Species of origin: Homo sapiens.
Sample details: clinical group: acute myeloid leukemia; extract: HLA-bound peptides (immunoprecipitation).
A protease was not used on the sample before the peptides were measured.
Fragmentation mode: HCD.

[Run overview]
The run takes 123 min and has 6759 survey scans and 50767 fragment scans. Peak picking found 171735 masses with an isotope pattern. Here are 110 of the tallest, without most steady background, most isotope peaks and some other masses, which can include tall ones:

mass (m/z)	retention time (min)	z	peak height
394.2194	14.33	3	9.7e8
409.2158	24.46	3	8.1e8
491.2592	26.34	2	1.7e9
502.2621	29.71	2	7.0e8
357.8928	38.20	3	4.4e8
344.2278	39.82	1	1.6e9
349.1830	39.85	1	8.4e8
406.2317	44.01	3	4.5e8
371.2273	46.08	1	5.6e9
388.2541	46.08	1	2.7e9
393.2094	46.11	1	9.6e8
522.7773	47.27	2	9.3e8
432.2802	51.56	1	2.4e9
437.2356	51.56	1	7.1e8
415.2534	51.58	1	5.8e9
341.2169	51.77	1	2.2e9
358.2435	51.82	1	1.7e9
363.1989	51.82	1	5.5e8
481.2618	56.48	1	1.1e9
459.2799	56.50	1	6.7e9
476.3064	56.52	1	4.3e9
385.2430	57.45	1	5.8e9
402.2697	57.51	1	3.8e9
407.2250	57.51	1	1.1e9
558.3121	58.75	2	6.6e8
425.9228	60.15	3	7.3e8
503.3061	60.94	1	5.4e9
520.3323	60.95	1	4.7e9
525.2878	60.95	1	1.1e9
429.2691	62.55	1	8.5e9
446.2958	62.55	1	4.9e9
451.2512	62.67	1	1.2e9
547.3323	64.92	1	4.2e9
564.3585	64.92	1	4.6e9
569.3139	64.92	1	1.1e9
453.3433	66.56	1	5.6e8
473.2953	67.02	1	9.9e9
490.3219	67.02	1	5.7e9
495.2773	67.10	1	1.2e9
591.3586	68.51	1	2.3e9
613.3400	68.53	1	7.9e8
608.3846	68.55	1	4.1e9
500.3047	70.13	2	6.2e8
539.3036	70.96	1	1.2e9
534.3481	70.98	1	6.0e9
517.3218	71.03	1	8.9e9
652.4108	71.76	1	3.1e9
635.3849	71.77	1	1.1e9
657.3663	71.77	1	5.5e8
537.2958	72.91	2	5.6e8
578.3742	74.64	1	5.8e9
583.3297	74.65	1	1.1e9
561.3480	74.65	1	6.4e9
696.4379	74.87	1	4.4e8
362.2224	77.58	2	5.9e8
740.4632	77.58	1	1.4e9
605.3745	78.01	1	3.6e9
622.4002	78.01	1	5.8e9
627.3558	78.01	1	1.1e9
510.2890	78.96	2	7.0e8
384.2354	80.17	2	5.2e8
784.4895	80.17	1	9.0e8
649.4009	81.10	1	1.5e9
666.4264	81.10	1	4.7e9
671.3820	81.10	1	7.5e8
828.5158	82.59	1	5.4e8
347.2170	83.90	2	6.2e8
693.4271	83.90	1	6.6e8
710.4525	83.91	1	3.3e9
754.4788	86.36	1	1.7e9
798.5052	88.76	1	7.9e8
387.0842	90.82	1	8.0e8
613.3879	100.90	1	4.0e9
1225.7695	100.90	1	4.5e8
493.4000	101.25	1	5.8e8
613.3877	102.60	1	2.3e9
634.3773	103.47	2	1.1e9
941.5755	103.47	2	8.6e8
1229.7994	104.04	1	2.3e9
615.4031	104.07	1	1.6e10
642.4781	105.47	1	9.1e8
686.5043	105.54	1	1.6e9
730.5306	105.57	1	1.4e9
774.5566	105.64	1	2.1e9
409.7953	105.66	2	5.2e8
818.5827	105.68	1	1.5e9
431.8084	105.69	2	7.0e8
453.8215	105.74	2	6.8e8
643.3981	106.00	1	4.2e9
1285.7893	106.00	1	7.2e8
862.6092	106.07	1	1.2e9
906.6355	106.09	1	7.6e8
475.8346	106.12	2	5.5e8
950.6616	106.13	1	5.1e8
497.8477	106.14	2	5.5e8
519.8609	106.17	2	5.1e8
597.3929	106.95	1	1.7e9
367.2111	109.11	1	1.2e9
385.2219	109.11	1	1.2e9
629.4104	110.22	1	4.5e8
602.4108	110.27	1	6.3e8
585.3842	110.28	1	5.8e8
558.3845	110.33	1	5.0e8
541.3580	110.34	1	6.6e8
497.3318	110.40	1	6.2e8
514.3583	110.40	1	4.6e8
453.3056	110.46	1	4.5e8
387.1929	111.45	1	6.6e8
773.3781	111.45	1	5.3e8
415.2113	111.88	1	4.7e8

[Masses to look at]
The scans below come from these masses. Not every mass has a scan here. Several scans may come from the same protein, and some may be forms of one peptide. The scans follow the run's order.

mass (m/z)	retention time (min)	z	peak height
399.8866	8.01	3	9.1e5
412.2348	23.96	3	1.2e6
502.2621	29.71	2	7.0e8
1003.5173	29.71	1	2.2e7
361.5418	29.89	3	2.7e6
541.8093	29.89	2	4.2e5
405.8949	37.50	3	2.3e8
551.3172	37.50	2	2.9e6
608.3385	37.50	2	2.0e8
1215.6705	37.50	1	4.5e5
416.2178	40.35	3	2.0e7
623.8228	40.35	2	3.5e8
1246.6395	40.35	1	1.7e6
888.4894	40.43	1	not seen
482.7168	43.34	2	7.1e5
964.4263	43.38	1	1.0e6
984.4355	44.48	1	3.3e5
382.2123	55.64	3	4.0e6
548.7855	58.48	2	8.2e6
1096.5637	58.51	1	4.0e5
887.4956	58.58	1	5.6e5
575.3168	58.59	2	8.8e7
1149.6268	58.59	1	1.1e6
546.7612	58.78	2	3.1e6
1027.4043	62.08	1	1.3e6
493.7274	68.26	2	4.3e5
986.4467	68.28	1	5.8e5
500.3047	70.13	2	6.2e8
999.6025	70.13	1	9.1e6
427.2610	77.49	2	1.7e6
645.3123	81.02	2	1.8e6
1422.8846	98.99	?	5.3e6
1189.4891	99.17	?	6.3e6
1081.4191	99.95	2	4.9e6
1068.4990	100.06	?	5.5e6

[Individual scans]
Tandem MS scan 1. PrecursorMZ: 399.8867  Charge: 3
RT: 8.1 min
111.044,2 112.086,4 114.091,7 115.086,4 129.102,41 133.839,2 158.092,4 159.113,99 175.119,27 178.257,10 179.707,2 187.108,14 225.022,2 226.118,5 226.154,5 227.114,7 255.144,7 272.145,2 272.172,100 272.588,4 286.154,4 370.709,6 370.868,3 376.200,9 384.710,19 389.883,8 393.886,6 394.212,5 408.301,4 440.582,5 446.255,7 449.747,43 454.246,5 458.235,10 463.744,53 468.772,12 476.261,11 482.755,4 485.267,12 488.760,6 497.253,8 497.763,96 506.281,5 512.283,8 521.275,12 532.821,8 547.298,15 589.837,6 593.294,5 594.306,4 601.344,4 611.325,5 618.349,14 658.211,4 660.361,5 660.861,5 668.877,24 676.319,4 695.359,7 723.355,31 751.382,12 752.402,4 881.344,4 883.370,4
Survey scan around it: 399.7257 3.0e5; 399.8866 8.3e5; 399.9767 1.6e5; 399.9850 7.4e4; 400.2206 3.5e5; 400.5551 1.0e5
Fragment annotation:
y1 175.12
y2 272.17
y4 458.24
y7(2+) 384.71
y9(2+) 506.28
b2 187.11
b7(2+) 370.71
b9(2+) 463.74
y1-NH3 158.09
y2-NH3 255.14
y7-NH3 751.38
y7-NH3(2+) 376.20
y8-NH3(2+) 454.25
y9-NH3(2+) 497.76
y10-NH3(2+) 547.30
a2 159.11
p-H2O(3+) 393.89
p-NH3(3+) 394.21
immonium R-NH3 112.09
Sequence: SVSRPGRGEPR (0.98)
Source protein: HLA class I histocompatibility antigen, B alpha chain (HLA-B, P01889) (or a close relative)

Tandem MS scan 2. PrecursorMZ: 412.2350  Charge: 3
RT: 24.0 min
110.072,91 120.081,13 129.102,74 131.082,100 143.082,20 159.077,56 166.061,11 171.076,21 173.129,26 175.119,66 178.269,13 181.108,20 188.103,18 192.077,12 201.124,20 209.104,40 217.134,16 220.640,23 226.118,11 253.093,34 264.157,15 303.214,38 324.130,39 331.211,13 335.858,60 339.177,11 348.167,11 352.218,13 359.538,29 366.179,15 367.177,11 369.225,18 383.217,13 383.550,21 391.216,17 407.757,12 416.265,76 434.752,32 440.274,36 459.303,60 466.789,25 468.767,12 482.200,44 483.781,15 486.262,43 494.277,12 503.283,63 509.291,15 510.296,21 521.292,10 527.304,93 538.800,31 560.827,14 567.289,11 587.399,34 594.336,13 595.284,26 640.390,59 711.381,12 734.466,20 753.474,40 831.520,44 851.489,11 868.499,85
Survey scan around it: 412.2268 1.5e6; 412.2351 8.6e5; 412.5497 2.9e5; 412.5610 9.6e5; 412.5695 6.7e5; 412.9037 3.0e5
Fragment annotation:
y2 303.21
y4 459.30
y5 587.40
y6 734.47
y7 831.52
y7(2+) 416.27
y8(2+) 466.79
y10(2+) 560.83
y1-H2O 129.10
a2 188.10
immonium F 120.08
Sequence: NTSTPFKGVRK (0.99)
Source protein: Protein C1orf43 (C1orf43, Q9BWL3)
Probable second peptide in the scan: SAAHDILSHKR/3 at m/z 412.23, with b2 159.08, y1 175.12, y3 440.27, b5 482.20, y4 527.30, b6 595.28, y5 640.39, y6 753.47, y7 868.50

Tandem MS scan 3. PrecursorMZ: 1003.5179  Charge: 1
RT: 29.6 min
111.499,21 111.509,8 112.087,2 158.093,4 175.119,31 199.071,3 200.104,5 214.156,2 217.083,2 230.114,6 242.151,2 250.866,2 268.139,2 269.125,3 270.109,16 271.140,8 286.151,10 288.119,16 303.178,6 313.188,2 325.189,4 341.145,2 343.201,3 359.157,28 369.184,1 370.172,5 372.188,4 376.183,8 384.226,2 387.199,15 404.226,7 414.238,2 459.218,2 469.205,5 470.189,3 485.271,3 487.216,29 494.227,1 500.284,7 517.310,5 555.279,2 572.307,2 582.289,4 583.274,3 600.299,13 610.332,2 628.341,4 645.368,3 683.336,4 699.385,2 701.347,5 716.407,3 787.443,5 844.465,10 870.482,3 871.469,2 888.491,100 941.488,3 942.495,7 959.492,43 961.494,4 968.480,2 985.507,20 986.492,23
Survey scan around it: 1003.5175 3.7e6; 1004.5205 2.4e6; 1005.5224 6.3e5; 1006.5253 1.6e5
Fragment annotation:
y1 175.12
y2 303.18
y3 404.23
y4 517.31
y5 645.37
y6 716.41
y7 787.44
y8 888.49
b2 217.08
b3 288.12
b4 359.16
b5 487.22
b6 600.30
b7 701.35
y4-NH3 500.28
y5-NH3 628.34
y6-NH3 699.39
y8-H2O 870.48
y8-NH3 871.47
b4-H2O 341.15
b5-H2O 469.21
b5-NH3 470.19
b6-H2O 582.29
b6-NH3 583.27
b7-H2O 683.34
a5 459.22
a6 572.31
p-H2O 985.51
p-NH3 986.49
int(AQ) 200.10
int(QI-CO) 214.16
int(TQ) 230.11
int(QI) 242.15
int(AAQ) 271.14
int(AQI) 313.19
int(QIT-H2O) 325.19
int(QIT) 343.20
int(TAAQ) 372.19
int(AAQI) 384.23
int(AQIT) 414.24
immonium R-NH3 112.09
Sequence: DTAAQITQR (0.99)
Source protein: HLA class I histocompatibility antigen, B alpha chain (HLA-B, P01889) (or a close relative)

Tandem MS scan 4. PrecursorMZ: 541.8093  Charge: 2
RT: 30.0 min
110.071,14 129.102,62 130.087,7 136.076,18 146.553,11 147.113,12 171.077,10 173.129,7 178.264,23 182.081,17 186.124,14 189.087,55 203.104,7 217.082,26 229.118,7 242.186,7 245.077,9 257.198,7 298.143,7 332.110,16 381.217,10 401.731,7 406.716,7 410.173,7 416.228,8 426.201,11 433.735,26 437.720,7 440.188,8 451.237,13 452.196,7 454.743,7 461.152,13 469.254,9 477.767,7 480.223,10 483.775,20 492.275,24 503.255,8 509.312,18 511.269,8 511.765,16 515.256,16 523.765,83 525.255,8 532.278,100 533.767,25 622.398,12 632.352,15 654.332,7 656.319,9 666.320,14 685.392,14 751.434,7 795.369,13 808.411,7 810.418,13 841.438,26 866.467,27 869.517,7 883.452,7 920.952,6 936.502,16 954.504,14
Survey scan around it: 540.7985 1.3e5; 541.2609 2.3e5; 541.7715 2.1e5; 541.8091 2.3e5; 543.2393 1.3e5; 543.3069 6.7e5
Fragment annotation:
y1 147.11
y4 469.25
y7 841.44
y8 954.50
y8(2+) 477.77
b2 242.19
b6 751.43
b8 936.50
y1-H2O 129.10
y1-NH3 130.09
immonium H 110.07
Sequence: KLWSVHGQK (0.90)
Source protein: Cell division control protein 45 homolog (CDC45, O75419)

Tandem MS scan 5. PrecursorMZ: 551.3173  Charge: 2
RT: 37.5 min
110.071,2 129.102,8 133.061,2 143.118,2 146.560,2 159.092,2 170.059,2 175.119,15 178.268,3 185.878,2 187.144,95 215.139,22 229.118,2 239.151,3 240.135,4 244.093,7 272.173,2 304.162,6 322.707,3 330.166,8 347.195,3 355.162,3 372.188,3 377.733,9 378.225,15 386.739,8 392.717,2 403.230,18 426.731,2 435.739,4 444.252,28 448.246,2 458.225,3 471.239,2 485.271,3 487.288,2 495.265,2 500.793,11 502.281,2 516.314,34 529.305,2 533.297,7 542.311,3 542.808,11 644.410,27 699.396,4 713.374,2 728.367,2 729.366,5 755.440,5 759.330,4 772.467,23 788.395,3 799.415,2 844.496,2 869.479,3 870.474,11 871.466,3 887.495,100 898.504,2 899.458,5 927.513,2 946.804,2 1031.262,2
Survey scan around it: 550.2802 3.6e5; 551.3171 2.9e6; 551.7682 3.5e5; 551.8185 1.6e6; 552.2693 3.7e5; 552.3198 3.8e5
Fragment annotation:
y1 175.12
y2 304.16
y3 403.23
y4 516.31
y5 644.41
y5(2+) 322.71
y6 772.47
y6(2+) 386.74
y7 887.50
y7(2+) 444.25
y8(2+) 500.79
b2 215.14
b3 330.17
b4 458.23
b8 927.51
y6-NH3 755.44
y6-H2O(2+) 377.73
y6-NH3(2+) 378.23
y7-H2O 869.48
y7-NH3 870.47
y7-NH3(2+) 435.74
a2 187.14
p-H2O(2+) 542.31
p-NH3(2+) 542.81
int(ID) 229.12
int(DQ) 244.09
int(DQK) 372.19
int(IDQK) 485.27
Sequence: TIDQKIVER (0.99)
Source protein: Lymphoid-specific helicase (HELLS, Q9NRZ9)

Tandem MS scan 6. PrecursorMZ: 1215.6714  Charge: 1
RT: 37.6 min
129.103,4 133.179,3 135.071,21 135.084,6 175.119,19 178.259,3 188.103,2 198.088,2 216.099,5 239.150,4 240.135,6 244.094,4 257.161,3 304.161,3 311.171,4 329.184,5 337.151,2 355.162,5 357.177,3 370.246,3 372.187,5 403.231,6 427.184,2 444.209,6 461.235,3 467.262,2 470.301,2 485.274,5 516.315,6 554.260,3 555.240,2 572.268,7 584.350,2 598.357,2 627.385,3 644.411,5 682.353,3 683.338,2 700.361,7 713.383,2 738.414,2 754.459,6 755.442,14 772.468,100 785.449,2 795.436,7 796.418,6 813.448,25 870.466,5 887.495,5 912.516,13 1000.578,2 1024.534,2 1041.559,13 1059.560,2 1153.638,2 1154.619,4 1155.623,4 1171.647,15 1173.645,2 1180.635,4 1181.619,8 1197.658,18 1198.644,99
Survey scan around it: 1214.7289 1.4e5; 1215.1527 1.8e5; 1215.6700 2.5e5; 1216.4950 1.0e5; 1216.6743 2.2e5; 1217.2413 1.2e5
Relative to scan 5, this peptide measures about 114.04 Da heavier. The peaks in common include scan 5's y1, y2, y3, y4, y5, y6 and y7. Moved by the same mass: that scan's b2 to 329.18 (b3 here), b3 to 444.21 (b4 here), b4 to 572.27 (b5 here), b8 to 1041.56 (b9 here).
Fragment annotation:
y1 175.12
y2 304.16
y3 403.23
y4 516.32
y5 644.41
y6 772.47
y7 887.50
y8 1000.58
b2 216.10
b3 329.18
b4 444.21
b5 572.27
b6 700.36
b7 813.45
b8 912.52
b9 1041.56
y5-NH3 627.39
y6-H2O 754.46
y6-NH3 755.44
y7-NH3 870.47
b5-H2O 554.26
b5-NH3 555.24
b6-H2O 682.35
b6-NH3 683.34
b7-H2O 795.44
b7-NH3 796.42
b9-NH3 1024.53
a2 188.10
a7 785.45
p-H2O 1197.66
p-NH3 1198.64
int(DQ) 244.09
int(QK) 257.16
int(IDQ) 357.18
int(QKI) 370.25
int(DQK) 372.19
int(KIVE) 470.30
int(IDQK) 485.27
Sequence: NTIDQKIVER (0.99)
Source protein: Lymphoid-specific helicase (HELLS, Q9NRZ9)

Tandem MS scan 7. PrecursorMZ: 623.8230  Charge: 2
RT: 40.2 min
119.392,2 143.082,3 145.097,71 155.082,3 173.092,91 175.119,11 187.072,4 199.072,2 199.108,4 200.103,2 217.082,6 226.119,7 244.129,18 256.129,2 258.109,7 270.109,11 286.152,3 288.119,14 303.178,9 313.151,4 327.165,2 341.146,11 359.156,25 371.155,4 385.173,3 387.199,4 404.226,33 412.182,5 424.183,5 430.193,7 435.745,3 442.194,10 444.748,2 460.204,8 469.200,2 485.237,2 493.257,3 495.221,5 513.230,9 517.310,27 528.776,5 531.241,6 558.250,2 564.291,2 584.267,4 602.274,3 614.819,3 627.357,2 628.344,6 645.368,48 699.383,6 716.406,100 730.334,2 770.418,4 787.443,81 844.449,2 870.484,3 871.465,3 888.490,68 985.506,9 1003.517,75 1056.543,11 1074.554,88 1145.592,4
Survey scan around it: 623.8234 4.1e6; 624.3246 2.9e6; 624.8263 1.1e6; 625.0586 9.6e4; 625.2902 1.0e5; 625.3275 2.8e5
Compared with scan 3, the neutral mass is about 243.12 Da heavier. Shared peaks include that scan's y1, y2, y3, y4, y5, y6, y7 and y8. Shifted by that mass: that scan's b2 to 460.20 (b5 here), b3 to 531.24 (b6 here), b4 to 602.27 (b7 here), b5 to 730.33 (b8 here).
Fragment annotation:
y1 175.12
y2 303.18
y3 404.23
y4 517.31
y5 645.37
y6 716.41
y7 787.44
y8 888.49
y8(2+) 444.75
y9 1003.52
y10 1074.55
y11 1145.59
b2 173.09
b3 244.13
b4 359.16
b5 460.20
b6 531.24
b7 602.27
b8 730.33
y2-NH3 286.15
y3-NH3 387.20
y5-H2O 627.36
y5-NH3 628.34
y6-NH3 699.38
y7-NH3 770.42
y8-H2O 870.48
y8-NH3 871.47
y8-H2O(2+) 435.75
y9-H2O 985.51
y9-H2O(2+) 493.26
y10-H2O 1056.54
y10-H2O(2+) 528.78
y11-H2O(2+) 564.29
b2-H2O 155.08
b3-H2O 226.12
b4-H2O 341.15
b5-H2O 442.19
b6-H2O 513.23
b7-H2O 584.27
a2 145.10
p-H2O(2+) 614.82
int(AA) 143.08
int(AD) 187.07
int(DT-H2O) 199.07
int(AQ) 200.10
int(DT) 217.08
int(AAD) 258.11
int(ADT-H2O) 270.11
int(ADT) 288.12
Sequence: TAADTAAQITQR (0.99)
Source protein: HLA class I histocompatibility antigen, B alpha chain (HLA-B, P01889) (or a close relative)

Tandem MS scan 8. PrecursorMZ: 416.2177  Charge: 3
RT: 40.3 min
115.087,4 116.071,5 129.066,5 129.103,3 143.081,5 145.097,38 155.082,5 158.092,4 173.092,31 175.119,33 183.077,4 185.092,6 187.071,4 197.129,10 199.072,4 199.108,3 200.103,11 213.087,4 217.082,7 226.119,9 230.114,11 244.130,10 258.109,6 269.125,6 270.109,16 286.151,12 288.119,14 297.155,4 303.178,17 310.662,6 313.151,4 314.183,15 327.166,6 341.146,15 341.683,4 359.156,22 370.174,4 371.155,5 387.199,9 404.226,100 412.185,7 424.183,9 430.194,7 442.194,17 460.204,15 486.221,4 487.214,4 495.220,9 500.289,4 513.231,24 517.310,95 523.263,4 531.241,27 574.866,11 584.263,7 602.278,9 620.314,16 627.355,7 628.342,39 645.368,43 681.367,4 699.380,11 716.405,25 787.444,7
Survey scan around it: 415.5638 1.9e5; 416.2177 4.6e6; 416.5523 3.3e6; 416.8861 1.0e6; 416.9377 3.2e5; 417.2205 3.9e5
The same neutral mass as scan 7, at another charge and at about the same time. Shared peaks include scan 7's b7, y1, y2, y3, y4, y5, y6 and y7.
Fragment annotation:
y1 175.12
y2 303.18
y3 404.23
y4 517.31
y5 645.37
y6 716.41
y7 787.44
b2 173.09
b3 244.13
b4 359.16
b5 460.20
b6 531.24
b7 602.28
y1-NH3 158.09
y2-NH3 286.15
y3-NH3 387.20
y5-H2O 627.36
y5-NH3 628.34
y5-H2O(2+) 314.18
y6-NH3 699.38
b2-H2O 155.08
b3-H2O 226.12
b4-H2O 341.15
b5-H2O 442.19
b6-H2O 513.23
b7-H2O 584.26
a2 145.10
int(AA-CO) 115.09
int(AA) 143.08
int(AD) 187.07
int(DT-H2O) 199.07
int(AQ) 200.10
int(DT) 217.08
int(TQ) 230.11
int(AAD) 258.11
int(ADT-H2O) 270.11
int(ADT) 288.12
Sequence: TAADTAAQITQR (0.99)
Source protein: HLA class I histocompatibility antigen, B alpha chain (HLA-B, P01889) (or a close relative)

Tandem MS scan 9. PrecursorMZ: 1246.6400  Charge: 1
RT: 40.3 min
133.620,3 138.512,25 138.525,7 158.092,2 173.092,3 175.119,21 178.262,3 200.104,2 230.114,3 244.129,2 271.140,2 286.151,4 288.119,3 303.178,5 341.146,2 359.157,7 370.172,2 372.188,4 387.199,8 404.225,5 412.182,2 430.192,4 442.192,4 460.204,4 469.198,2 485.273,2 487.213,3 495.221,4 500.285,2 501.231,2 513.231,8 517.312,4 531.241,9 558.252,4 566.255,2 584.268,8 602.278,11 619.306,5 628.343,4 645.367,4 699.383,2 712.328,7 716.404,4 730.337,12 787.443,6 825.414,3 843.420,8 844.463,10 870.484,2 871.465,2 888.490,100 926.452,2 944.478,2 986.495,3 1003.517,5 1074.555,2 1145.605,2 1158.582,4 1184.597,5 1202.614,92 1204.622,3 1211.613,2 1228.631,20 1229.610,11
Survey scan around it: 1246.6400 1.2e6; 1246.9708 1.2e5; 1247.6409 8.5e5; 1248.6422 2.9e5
The same neutral mass as scan 7, at another charge and at about the same time. The peaks in common include that scan's y3, y4, y5, y6, y7, y8, y9 and y10.
Fragment annotation:
y1 175.12
y2 303.18
y3 404.23
y4 517.31
y5 645.37
y6 716.40
y7 787.44
y8 888.49
y9 1003.52
y10 1074.56
b2 173.09
b3 244.13
b4 359.16
b5 460.20
b6 531.24
b7 602.28
b8 730.34
b9 843.42
y6-NH3 699.38
y8-H2O 870.48
y8-NH3 871.47
y9-NH3 986.50
b6-H2O 513.23
b7-H2O 584.27
b8-H2O 712.33
b9-H2O 825.41
b10-H2O 926.45
p-H2O 1228.63
p-NH3 1229.61
int(AQ) 200.10
int(TQ) 230.11
int(AAQ) 271.14
int(ADT) 288.12
int(TAAQ) 372.19
Sequence: TAADTAAQITQR (0.99)
Source protein: HLA class I histocompatibility antigen, B alpha chain (HLA-B, P01889) (or a close relative)

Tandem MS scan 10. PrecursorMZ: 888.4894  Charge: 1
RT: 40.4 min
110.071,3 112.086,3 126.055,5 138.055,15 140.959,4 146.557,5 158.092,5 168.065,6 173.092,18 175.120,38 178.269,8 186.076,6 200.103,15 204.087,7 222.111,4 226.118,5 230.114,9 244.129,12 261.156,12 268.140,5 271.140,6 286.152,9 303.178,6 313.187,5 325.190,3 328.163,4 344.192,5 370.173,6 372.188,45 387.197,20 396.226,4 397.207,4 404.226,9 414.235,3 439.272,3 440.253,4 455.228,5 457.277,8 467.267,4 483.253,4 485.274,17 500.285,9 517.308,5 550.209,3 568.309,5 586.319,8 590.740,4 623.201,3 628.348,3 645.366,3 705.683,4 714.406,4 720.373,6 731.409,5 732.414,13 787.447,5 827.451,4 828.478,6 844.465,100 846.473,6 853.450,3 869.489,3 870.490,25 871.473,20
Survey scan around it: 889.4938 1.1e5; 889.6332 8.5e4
Relative to scan 3, this peptide measures about 115.03 Da lighter. Shared peaks include scan 3's y1, y2, y3, y4, y5 and y7. Shifted by that mass: that scan's b3 to 173.09 (b2 here), b4 to 244.13 (b3 here), b5 to 372.19 (b4 here), b6 to 485.27 (b5 here), b7 to 586.32 (b6 here).
Fragment annotation:
y1 175.12
y2 303.18
y3 404.23
y4 517.31
y5 645.37
y7 787.45
b2 173.09
b3 244.13
b4 372.19
b5 485.27
b6 586.32
y4-NH3 500.29
y5-NH3 628.35
b5-H2O 467.27
b6-H2O 568.31
a4 344.19
a5 457.28
p-H2O 870.49
p-NH3 871.47
int(AAQ) 271.14
int(AQI) 313.19
int(AQIT) 414.24
immonium R-NH3 112.09
Sequence: TAAQITQR (0.99)
Source protein: HLA class I histocompatibility antigen, B alpha chain (HLA-B, P01889) (or a close relative)

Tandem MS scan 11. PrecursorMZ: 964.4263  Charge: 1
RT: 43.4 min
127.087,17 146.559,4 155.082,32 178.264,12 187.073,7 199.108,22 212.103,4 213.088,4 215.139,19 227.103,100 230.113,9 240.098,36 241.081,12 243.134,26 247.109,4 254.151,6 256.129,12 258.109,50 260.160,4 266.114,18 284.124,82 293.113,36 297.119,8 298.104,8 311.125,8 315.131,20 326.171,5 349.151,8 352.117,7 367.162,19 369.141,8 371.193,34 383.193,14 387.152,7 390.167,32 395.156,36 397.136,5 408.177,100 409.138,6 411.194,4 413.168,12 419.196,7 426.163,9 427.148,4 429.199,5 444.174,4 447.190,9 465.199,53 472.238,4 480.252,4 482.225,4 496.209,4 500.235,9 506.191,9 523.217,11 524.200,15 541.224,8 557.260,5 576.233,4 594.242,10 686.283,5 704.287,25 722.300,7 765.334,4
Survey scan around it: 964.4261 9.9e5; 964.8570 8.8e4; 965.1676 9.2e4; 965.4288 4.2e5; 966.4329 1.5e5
Fragment annotation:
y2 311.13
y3 408.18
y4 465.20
y5 594.24
y6 722.30
b2 243.13
b3 371.19
b4 500.24
b5 557.26
y2-H2O 293.11
y3-H2O 390.17
y4-H2O 447.19
y5-H2O 576.23
y6-H2O 704.29
b4-H2O 482.23
a2 215.14
a4 472.24
int(EGP-H2O) 266.11
int(EGP) 284.12
int(QEG-H2O) 297.12
int(QEG) 315.13
int(EQE-H2O) 369.14
int(EQE) 387.15
int(EGPE) 413.17
int(EQEG) 444.17
Sequence: IEQEGPEY (0.99)
Source protein: HLA class I histocompatibility antigen, B alpha chain (HLA-B, P01889) (or a close relative)

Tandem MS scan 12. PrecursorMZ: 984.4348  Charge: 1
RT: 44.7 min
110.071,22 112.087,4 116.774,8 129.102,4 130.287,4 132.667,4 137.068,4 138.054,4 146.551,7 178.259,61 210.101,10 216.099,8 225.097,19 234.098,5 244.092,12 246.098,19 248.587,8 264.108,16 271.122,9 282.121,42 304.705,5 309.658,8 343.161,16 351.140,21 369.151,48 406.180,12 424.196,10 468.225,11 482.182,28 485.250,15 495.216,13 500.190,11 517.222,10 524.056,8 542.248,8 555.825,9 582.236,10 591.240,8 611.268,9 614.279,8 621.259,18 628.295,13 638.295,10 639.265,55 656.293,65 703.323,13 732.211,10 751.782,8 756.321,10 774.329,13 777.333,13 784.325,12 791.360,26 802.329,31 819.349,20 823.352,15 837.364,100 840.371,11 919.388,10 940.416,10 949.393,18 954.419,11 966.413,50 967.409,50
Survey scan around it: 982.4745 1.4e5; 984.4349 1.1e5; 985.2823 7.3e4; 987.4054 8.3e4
Fragment annotation:
y3 485.25
y5 703.32
y6 840.37
b3 282.12
b4 369.15
b5 500.19
b6 656.29
b7 819.35
y6-NH3 823.35
b4-H2O 351.14
b5-H2O 482.18
b6-NH3 639.27
b7-NH3 802.33
a6 628.30
a7 791.36
p-H2O 966.41
p-NH3 967.41
int(SH) 225.10
immonium H 110.07
immonium R-NH3 112.09
Sequence: GSHSMRYF (0.99)
Source protein: HLA class I histocompatibility antigen, B alpha chain (HLA-B, P01889) (or a close relative)

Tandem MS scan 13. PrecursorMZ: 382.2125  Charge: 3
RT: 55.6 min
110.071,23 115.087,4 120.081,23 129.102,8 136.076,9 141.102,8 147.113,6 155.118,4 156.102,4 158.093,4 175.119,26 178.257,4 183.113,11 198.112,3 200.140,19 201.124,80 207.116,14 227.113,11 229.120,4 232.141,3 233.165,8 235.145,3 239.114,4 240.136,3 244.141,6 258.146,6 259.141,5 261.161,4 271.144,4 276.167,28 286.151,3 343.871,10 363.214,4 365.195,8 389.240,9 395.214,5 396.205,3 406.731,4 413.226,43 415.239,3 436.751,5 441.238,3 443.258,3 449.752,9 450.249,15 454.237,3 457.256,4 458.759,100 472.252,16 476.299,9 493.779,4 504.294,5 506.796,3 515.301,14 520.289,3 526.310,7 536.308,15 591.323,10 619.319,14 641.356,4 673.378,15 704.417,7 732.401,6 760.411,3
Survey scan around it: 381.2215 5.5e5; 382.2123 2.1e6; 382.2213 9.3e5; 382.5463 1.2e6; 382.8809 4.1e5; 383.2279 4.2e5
Fragment annotation:
y1 175.12
y2 276.17
y3 413.23
y3(2+) 207.12
y4 526.31
y5 673.38
y6(2+) 415.24
y7(2+) 458.76
y8(2+) 515.30
y8(3+) 343.87
b2 229.12
b4 472.25
b5 619.32
b6 732.40
y1-NH3 158.09
y2-NH3 259.14
y3-H2O 395.21
y3-H2O(2+) 198.11
y6-NH3(2+) 406.73
y7-H2O(2+) 449.75
y7-NH3(2+) 450.25
b4-H2O 454.24
a2 201.12
a5 591.32
int(FI-CO) 233.17
int(HT) 239.11
int(SR) 244.14
int(FI) 261.16
int(LSRF) 504.29
immonium H 110.07
immonium F 120.08
Sequence: DLSRFIHTR (0.99)
Source protein: Serine/threonine-protein kinase ULK3 (ULK3, Q6PHR2)

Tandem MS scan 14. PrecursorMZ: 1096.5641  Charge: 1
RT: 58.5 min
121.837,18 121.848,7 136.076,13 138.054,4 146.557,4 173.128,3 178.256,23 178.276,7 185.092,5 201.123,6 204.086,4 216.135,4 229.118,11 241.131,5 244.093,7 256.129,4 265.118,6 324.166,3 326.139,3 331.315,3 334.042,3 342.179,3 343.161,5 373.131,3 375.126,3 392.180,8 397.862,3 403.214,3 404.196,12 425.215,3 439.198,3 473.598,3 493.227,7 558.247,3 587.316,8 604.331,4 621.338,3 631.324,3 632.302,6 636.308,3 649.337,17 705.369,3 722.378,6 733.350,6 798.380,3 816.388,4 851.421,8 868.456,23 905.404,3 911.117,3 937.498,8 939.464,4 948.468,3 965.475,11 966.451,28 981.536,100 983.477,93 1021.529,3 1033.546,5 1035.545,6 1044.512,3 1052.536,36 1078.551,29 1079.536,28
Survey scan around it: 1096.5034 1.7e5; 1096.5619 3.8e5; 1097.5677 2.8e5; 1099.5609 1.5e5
Fragment annotation:
y5 604.33
y7 868.46
y8 981.54
b2 229.12
b3 392.18
b4 493.23
b5 649.34
b7 851.42
b8 965.48
y5-NH3 587.32
b5-H2O 631.32
b5-NH3 632.30
b6-NH3 733.35
a2 201.12
a5 621.34
p-H2O 1078.55
p-NH3 1079.54
int(YT) 265.12
immonium Y 136.08
Sequence: DLYTRTTNL (0.99)
Source protein: Exocyst complex component 5 (EXOC5, O00471)

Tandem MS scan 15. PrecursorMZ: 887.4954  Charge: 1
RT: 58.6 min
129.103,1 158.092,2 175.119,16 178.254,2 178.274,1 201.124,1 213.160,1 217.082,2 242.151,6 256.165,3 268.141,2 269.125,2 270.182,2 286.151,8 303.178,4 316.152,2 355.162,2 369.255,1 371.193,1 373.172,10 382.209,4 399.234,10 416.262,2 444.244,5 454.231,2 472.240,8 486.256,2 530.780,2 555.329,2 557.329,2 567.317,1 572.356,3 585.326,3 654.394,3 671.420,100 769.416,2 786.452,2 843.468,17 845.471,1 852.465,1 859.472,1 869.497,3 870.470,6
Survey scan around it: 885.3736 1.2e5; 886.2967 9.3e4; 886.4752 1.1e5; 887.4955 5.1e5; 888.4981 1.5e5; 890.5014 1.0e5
Fragment annotation:
y1 175.12
y2 303.18
y3 416.26
y5 572.36
y6 671.42
y7 786.45
b2 217.08
b3 316.15
b4 373.17
b5 472.24
b6 585.33
y5-NH3 555.33
y6-NH3 654.39
y7-NH3 769.42
b4-H2O 355.16
b5-H2O 454.23
b6-H2O 567.32
a5 444.24
a6 557.33
p-NH3 870.47
int(VL) 213.16
int(LQ) 242.15
int(VGV) 256.17
int(GVL) 270.18
int(DVGV) 371.19
Sequence: TDVGVLQR (0.99)
Source protein: Cell division control protein 45 homolog (CDC45, O75419)

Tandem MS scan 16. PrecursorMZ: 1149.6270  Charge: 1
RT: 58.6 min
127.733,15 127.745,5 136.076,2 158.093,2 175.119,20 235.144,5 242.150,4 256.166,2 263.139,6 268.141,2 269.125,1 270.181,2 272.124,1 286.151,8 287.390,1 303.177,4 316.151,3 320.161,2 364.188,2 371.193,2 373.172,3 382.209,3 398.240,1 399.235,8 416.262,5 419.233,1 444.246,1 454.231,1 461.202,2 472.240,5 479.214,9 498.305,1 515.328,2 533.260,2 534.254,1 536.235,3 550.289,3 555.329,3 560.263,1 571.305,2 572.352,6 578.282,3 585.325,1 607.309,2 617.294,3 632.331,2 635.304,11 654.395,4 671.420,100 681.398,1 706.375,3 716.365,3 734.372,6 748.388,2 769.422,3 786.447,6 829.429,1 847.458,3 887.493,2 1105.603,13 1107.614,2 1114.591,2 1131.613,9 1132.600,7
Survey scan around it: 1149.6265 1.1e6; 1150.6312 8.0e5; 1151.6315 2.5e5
Against scan 15, the neutral mass is about 262.13 Da heavier. Shared peaks include that scan's y1, y2, y3, y5, y6 and y7. Moved by the same mass: that scan's b2 to 479.21 (b4 here), b3 to 578.28 (b5 here), b4 to 635.30 (b6 here), b5 to 734.37 (b7 here), b6 to 847.46 (b8 here).
Fragment annotation:
y1 175.12
y2 303.18
y3 416.26
y4 515.33
y5 572.35
y6 671.42
y7 786.45
y8 887.49
b2 263.14
b3 364.19
b4 479.21
b5 578.28
b6 635.30
b7 734.37
b8 847.46
y5-NH3 555.33
y6-NH3 654.40
y7-NH3 769.42
b6-H2O 617.29
b7-H2O 716.37
a2 235.14
a5 550.29
a6 607.31
a7 706.38
p-H2O 1131.61
p-NH3 1132.60
int(LQ) 242.15
int(VGV) 256.17
int(GVL) 270.18
int(DVG) 272.12
int(VTD) 316.15
int(DVGV) 371.19
int(TDVG) 373.17
int(GVLQ) 398.24
immonium Y 136.08
Sequence: YVTDVGVLQR (0.99)
Source protein: Cell division control protein 45 homolog (CDC45, O75419)

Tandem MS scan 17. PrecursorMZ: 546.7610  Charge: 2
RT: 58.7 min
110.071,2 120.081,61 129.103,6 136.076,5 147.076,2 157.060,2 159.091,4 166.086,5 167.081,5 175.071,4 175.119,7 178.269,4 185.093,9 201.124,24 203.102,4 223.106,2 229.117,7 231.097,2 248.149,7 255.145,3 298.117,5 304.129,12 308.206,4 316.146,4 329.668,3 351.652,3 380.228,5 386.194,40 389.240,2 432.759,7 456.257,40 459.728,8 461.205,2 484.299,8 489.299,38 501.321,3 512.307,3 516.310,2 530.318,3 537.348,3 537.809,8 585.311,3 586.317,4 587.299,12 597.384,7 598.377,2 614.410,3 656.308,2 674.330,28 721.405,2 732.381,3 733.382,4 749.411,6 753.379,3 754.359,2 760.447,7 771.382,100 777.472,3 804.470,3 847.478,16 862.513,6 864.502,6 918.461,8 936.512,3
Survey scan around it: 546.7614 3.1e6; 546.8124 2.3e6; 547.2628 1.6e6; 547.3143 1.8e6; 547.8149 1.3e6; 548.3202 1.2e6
Fragment annotation:
y1 175.12
y4 456.26
y5 587.30
y6 674.33
y7 771.38
y7(2+) 386.19
y8(2+) 459.73
b2 175.07
y2-NH3 255.15
y7-H2O 753.38
y7-NH3 754.36
b2-H2O 157.06
b3-H2O 304.13
a2 147.08
int(PS-H2O) 167.08
int(PS) 185.09
immonium F 120.08
Sequence: SSFPSMPSPR (0.99)
Source protein: Max-interacting protein 1 (MXI1, P50539)

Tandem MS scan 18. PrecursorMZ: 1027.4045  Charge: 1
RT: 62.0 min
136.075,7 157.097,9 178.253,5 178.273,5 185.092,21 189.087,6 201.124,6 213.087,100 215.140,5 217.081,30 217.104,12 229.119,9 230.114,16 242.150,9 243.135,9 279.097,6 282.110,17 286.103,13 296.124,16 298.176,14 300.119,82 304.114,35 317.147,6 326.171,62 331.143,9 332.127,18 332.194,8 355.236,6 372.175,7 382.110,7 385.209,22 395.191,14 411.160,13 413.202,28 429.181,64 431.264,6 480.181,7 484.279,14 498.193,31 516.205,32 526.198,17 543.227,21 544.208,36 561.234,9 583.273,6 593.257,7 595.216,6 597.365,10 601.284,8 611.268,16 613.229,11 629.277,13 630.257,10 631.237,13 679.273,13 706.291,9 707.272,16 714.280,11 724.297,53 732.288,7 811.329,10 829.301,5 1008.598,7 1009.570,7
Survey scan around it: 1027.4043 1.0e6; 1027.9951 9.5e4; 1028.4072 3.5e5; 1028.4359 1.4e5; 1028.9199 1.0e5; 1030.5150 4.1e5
Fragment annotation:
y2 296.12
y6 724.30
y7 811.33
b2 217.08
b3 304.11
b6 629.28
b7 732.29
y6-H2O 706.29
y6-NH3 707.27
b6-H2O 611.27
b7-H2O 714.28
b8-NH3 829.30
a2 189.09
a6 601.28
int(SPD-H2O) 282.11
int(SPD) 300.12
int(PDL) 326.17
int(LCN) 331.14
int(DLC) 332.13
int(SPDL) 413.20
int(PDLC) 429.18
int(PDLCN) 543.23
immonium Y 136.08
Sequence: SESPDLCNY (0.99)
Source protein: Membrane-spanning 4-domains subfamily A member 3 (MS4A3, Q96HJ5)

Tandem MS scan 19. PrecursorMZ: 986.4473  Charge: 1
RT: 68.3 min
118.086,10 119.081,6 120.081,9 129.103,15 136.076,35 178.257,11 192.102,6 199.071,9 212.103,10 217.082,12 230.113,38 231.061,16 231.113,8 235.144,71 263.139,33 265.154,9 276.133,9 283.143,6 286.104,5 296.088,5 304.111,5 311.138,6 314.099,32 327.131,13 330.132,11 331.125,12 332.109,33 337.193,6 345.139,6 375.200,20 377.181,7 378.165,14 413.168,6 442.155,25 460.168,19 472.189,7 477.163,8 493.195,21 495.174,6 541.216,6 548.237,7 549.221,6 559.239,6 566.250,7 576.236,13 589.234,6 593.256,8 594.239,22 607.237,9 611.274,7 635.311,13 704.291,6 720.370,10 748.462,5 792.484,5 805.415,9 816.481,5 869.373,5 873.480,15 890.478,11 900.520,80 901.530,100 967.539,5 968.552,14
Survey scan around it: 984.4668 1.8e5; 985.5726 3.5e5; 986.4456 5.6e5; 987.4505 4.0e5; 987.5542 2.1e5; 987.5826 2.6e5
Fragment annotation:
y1 118.09
y2 265.15
b2 263.14
b3 378.17
b4 493.20
b5 594.24
b7 869.37
y3-H2O 375.20
b5-H2O 576.24
b6-H2O 704.29
a2 235.14
a5 566.25
int(DDT-H2O) 314.10
int(DTQ-H2O) 327.13
int(VDD) 330.13
int(DDT) 332.11
int(DTQ) 345.14
int(TQF) 377.18
int(DDTQ) 460.17
immonium F 120.08
immonium Y 136.08
Sequence: YVDDTQFV (0.99)
Source protein: HLA class I histocompatibility antigen, B alpha chain (HLA-B, P01889) (or a close relative)

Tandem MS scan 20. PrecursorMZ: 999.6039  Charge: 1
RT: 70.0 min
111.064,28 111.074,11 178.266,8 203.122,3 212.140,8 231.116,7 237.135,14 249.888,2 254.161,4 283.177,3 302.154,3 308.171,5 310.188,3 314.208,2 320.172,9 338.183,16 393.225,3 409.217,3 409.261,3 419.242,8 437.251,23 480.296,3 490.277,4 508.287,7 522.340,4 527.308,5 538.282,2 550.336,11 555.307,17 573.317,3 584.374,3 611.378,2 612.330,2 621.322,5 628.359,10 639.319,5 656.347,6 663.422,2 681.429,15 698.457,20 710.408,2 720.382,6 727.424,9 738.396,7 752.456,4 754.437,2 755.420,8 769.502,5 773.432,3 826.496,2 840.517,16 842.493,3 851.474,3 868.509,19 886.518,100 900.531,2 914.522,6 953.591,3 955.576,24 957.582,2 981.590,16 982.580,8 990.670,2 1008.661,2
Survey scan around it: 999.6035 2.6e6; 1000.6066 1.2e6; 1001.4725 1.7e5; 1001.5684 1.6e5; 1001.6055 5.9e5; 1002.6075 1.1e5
Fragment annotation:
y6 698.46
y7 769.50
y8 900.53
b2 231.12
b3 302.15
b5 555.31
b7 755.42
b8 868.51
y5-NH3 584.37
y6-NH3 681.43
b5-NH3 538.28
b7-NH3 738.40
b8-NH3 851.47
a2 203.12
a8 840.52
p-H2O 981.59
p-NH3 982.58
int(TVL) 314.21
Sequence: VMAPRTVLL (0.99)
Source protein: HLA class I histocompatibility antigen, B alpha chain (HLA-B, P01889)

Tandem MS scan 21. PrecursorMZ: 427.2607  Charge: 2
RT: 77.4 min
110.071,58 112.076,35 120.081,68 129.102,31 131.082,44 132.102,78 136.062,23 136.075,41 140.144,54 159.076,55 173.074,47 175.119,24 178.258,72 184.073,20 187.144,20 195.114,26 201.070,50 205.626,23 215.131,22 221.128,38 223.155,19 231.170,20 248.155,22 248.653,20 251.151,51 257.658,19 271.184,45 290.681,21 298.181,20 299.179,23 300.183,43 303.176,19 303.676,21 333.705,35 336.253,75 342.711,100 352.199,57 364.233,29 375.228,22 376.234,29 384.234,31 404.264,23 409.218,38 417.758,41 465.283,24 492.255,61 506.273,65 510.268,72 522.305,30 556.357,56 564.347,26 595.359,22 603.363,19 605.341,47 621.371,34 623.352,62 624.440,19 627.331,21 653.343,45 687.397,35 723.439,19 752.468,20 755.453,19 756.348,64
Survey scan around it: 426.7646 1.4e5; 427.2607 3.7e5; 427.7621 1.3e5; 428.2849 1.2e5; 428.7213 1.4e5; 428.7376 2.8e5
Fragment annotation:
y1 132.10
y2 231.17
y6 603.36
b2 251.15
b4 409.22
b5 510.27
b6 623.35
b5-H2O 492.26
b6-H2O 605.34
b6-H2O(2+) 303.18
a2 223.16
a6 595.36
immonium H 110.07
Sequence: HLSATLVL (0.45); else HITIGTVL (0.25); else LHGTITVL (0.15)

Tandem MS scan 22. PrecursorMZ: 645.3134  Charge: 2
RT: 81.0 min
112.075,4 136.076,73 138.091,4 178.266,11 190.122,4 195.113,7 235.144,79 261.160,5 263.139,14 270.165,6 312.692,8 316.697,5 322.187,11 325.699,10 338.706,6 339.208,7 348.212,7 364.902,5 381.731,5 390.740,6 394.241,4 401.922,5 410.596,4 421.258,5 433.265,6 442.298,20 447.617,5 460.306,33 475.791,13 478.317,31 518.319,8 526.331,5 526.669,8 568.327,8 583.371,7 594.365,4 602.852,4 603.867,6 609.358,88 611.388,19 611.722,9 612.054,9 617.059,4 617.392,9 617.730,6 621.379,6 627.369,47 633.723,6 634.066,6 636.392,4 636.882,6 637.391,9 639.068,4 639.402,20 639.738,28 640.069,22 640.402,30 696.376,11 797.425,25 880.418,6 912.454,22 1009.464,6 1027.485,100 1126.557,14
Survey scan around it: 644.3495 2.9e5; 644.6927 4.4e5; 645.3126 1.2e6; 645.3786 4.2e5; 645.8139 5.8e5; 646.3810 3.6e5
Relative to scan 19, the neutral mass is about 303.17 Da heavier. The peaks in common include that scan's b2. Moved by the same mass: scan 19's y1 to 421.26 (y3 here), y2 to 568.33 (y4 here).
Fragment annotation:
y2 322.19
y3 421.26
y4 568.33
y5 696.38
y6 797.43
y7 912.45
y8 1027.49
y9 1126.56
b2 263.14
y8-H2O 1009.46
a2 235.14
immonium Y 136.08
Sequence: YVDDTQFVRF (0.99)
Source protein: HLA class I histocompatibility antigen, B alpha chain (HLA-B, P01889) (or a close relative)

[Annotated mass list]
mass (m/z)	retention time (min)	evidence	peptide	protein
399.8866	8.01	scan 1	SVSRPGRGEPR	HLA-B (or a close relative)
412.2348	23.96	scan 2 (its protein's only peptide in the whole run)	NTSTPFKGVRK	C1orf43 (rests on one peptide)
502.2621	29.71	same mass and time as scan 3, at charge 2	DTAAQITQR	HLA-B (or a close relative)
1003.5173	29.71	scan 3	DTAAQITQR	HLA-B (or a close relative)
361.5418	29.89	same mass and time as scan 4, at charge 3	KLWSVHGQK	CDC45
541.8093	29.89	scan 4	KLWSVHGQK	CDC45
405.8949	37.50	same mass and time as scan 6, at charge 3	NTIDQKIVER	HELLS
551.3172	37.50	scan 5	TIDQKIVER	HELLS
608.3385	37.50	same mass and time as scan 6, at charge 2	NTIDQKIVER	HELLS
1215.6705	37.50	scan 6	NTIDQKIVER	HELLS
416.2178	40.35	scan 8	TAADTAAQITQR	HLA-B (or a close relative)
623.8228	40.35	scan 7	TAADTAAQITQR	HLA-B (or a close relative)
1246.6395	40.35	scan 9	TAADTAAQITQR	HLA-B (or a close relative)
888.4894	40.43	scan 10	TAAQITQR	HLA-B (or a close relative)
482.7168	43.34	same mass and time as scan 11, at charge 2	IEQEGPEY	HLA-B (or a close relative)
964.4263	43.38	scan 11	IEQEGPEY	HLA-B (or a close relative)
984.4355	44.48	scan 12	GSHSMRYF	HLA-B (or a close relative)
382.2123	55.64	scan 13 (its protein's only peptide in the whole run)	DLSRFIHTR	ULK3 (rests on one peptide)
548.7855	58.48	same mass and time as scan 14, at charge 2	DLYTRTTNL	EXOC5
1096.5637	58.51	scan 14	DLYTRTTNL	EXOC5
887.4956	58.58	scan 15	TDVGVLQR	CDC45
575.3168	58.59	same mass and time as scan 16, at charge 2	YVTDVGVLQR	CDC45
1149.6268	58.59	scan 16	YVTDVGVLQR	CDC45
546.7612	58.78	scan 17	SSFPSMPSPR	MXI1
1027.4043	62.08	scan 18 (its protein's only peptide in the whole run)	SESPDLCNY	MS4A3 (rests on one peptide)
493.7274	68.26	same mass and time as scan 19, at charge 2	YVDDTQFV	HLA-B (or a close relative)
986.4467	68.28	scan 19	YVDDTQFV	HLA-B (or a close relative)
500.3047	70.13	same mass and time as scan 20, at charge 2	VMAPRTVLL	HLA-B
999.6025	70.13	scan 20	VMAPRTVLL	HLA-B
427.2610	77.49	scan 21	HLSATLVL (only a guess)	-
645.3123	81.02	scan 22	YVDDTQFVRF	HLA-B (or a close relative)
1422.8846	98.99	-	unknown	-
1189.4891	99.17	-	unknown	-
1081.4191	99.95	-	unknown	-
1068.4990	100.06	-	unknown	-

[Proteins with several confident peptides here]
- Scans 1, 3, 7, 8, 9, 10, 11, 12, 19, 20 and 22: 9 peptides of HLA class I histocompatibility antigen, B alpha chain (HLA-B, P01889). These scans cover residues 3-11, 25-32, 35-45, 51-60, 76-83 and 158-169 of its 362 residues. 8 of the peptides could also come from a close relative.
- Scans 4, 15 and 16: 3 peptides of Cell division control protein 45 homolog (CDC45, O75419). These scans cover residues 238-247 and 301-309 of its 566 residues.
- Scans 5 and 6: 2 peptides of Lymphoid-specific helicase (HELLS, Q9NRZ9). These scans cover residues 726-735 of its 838 residues.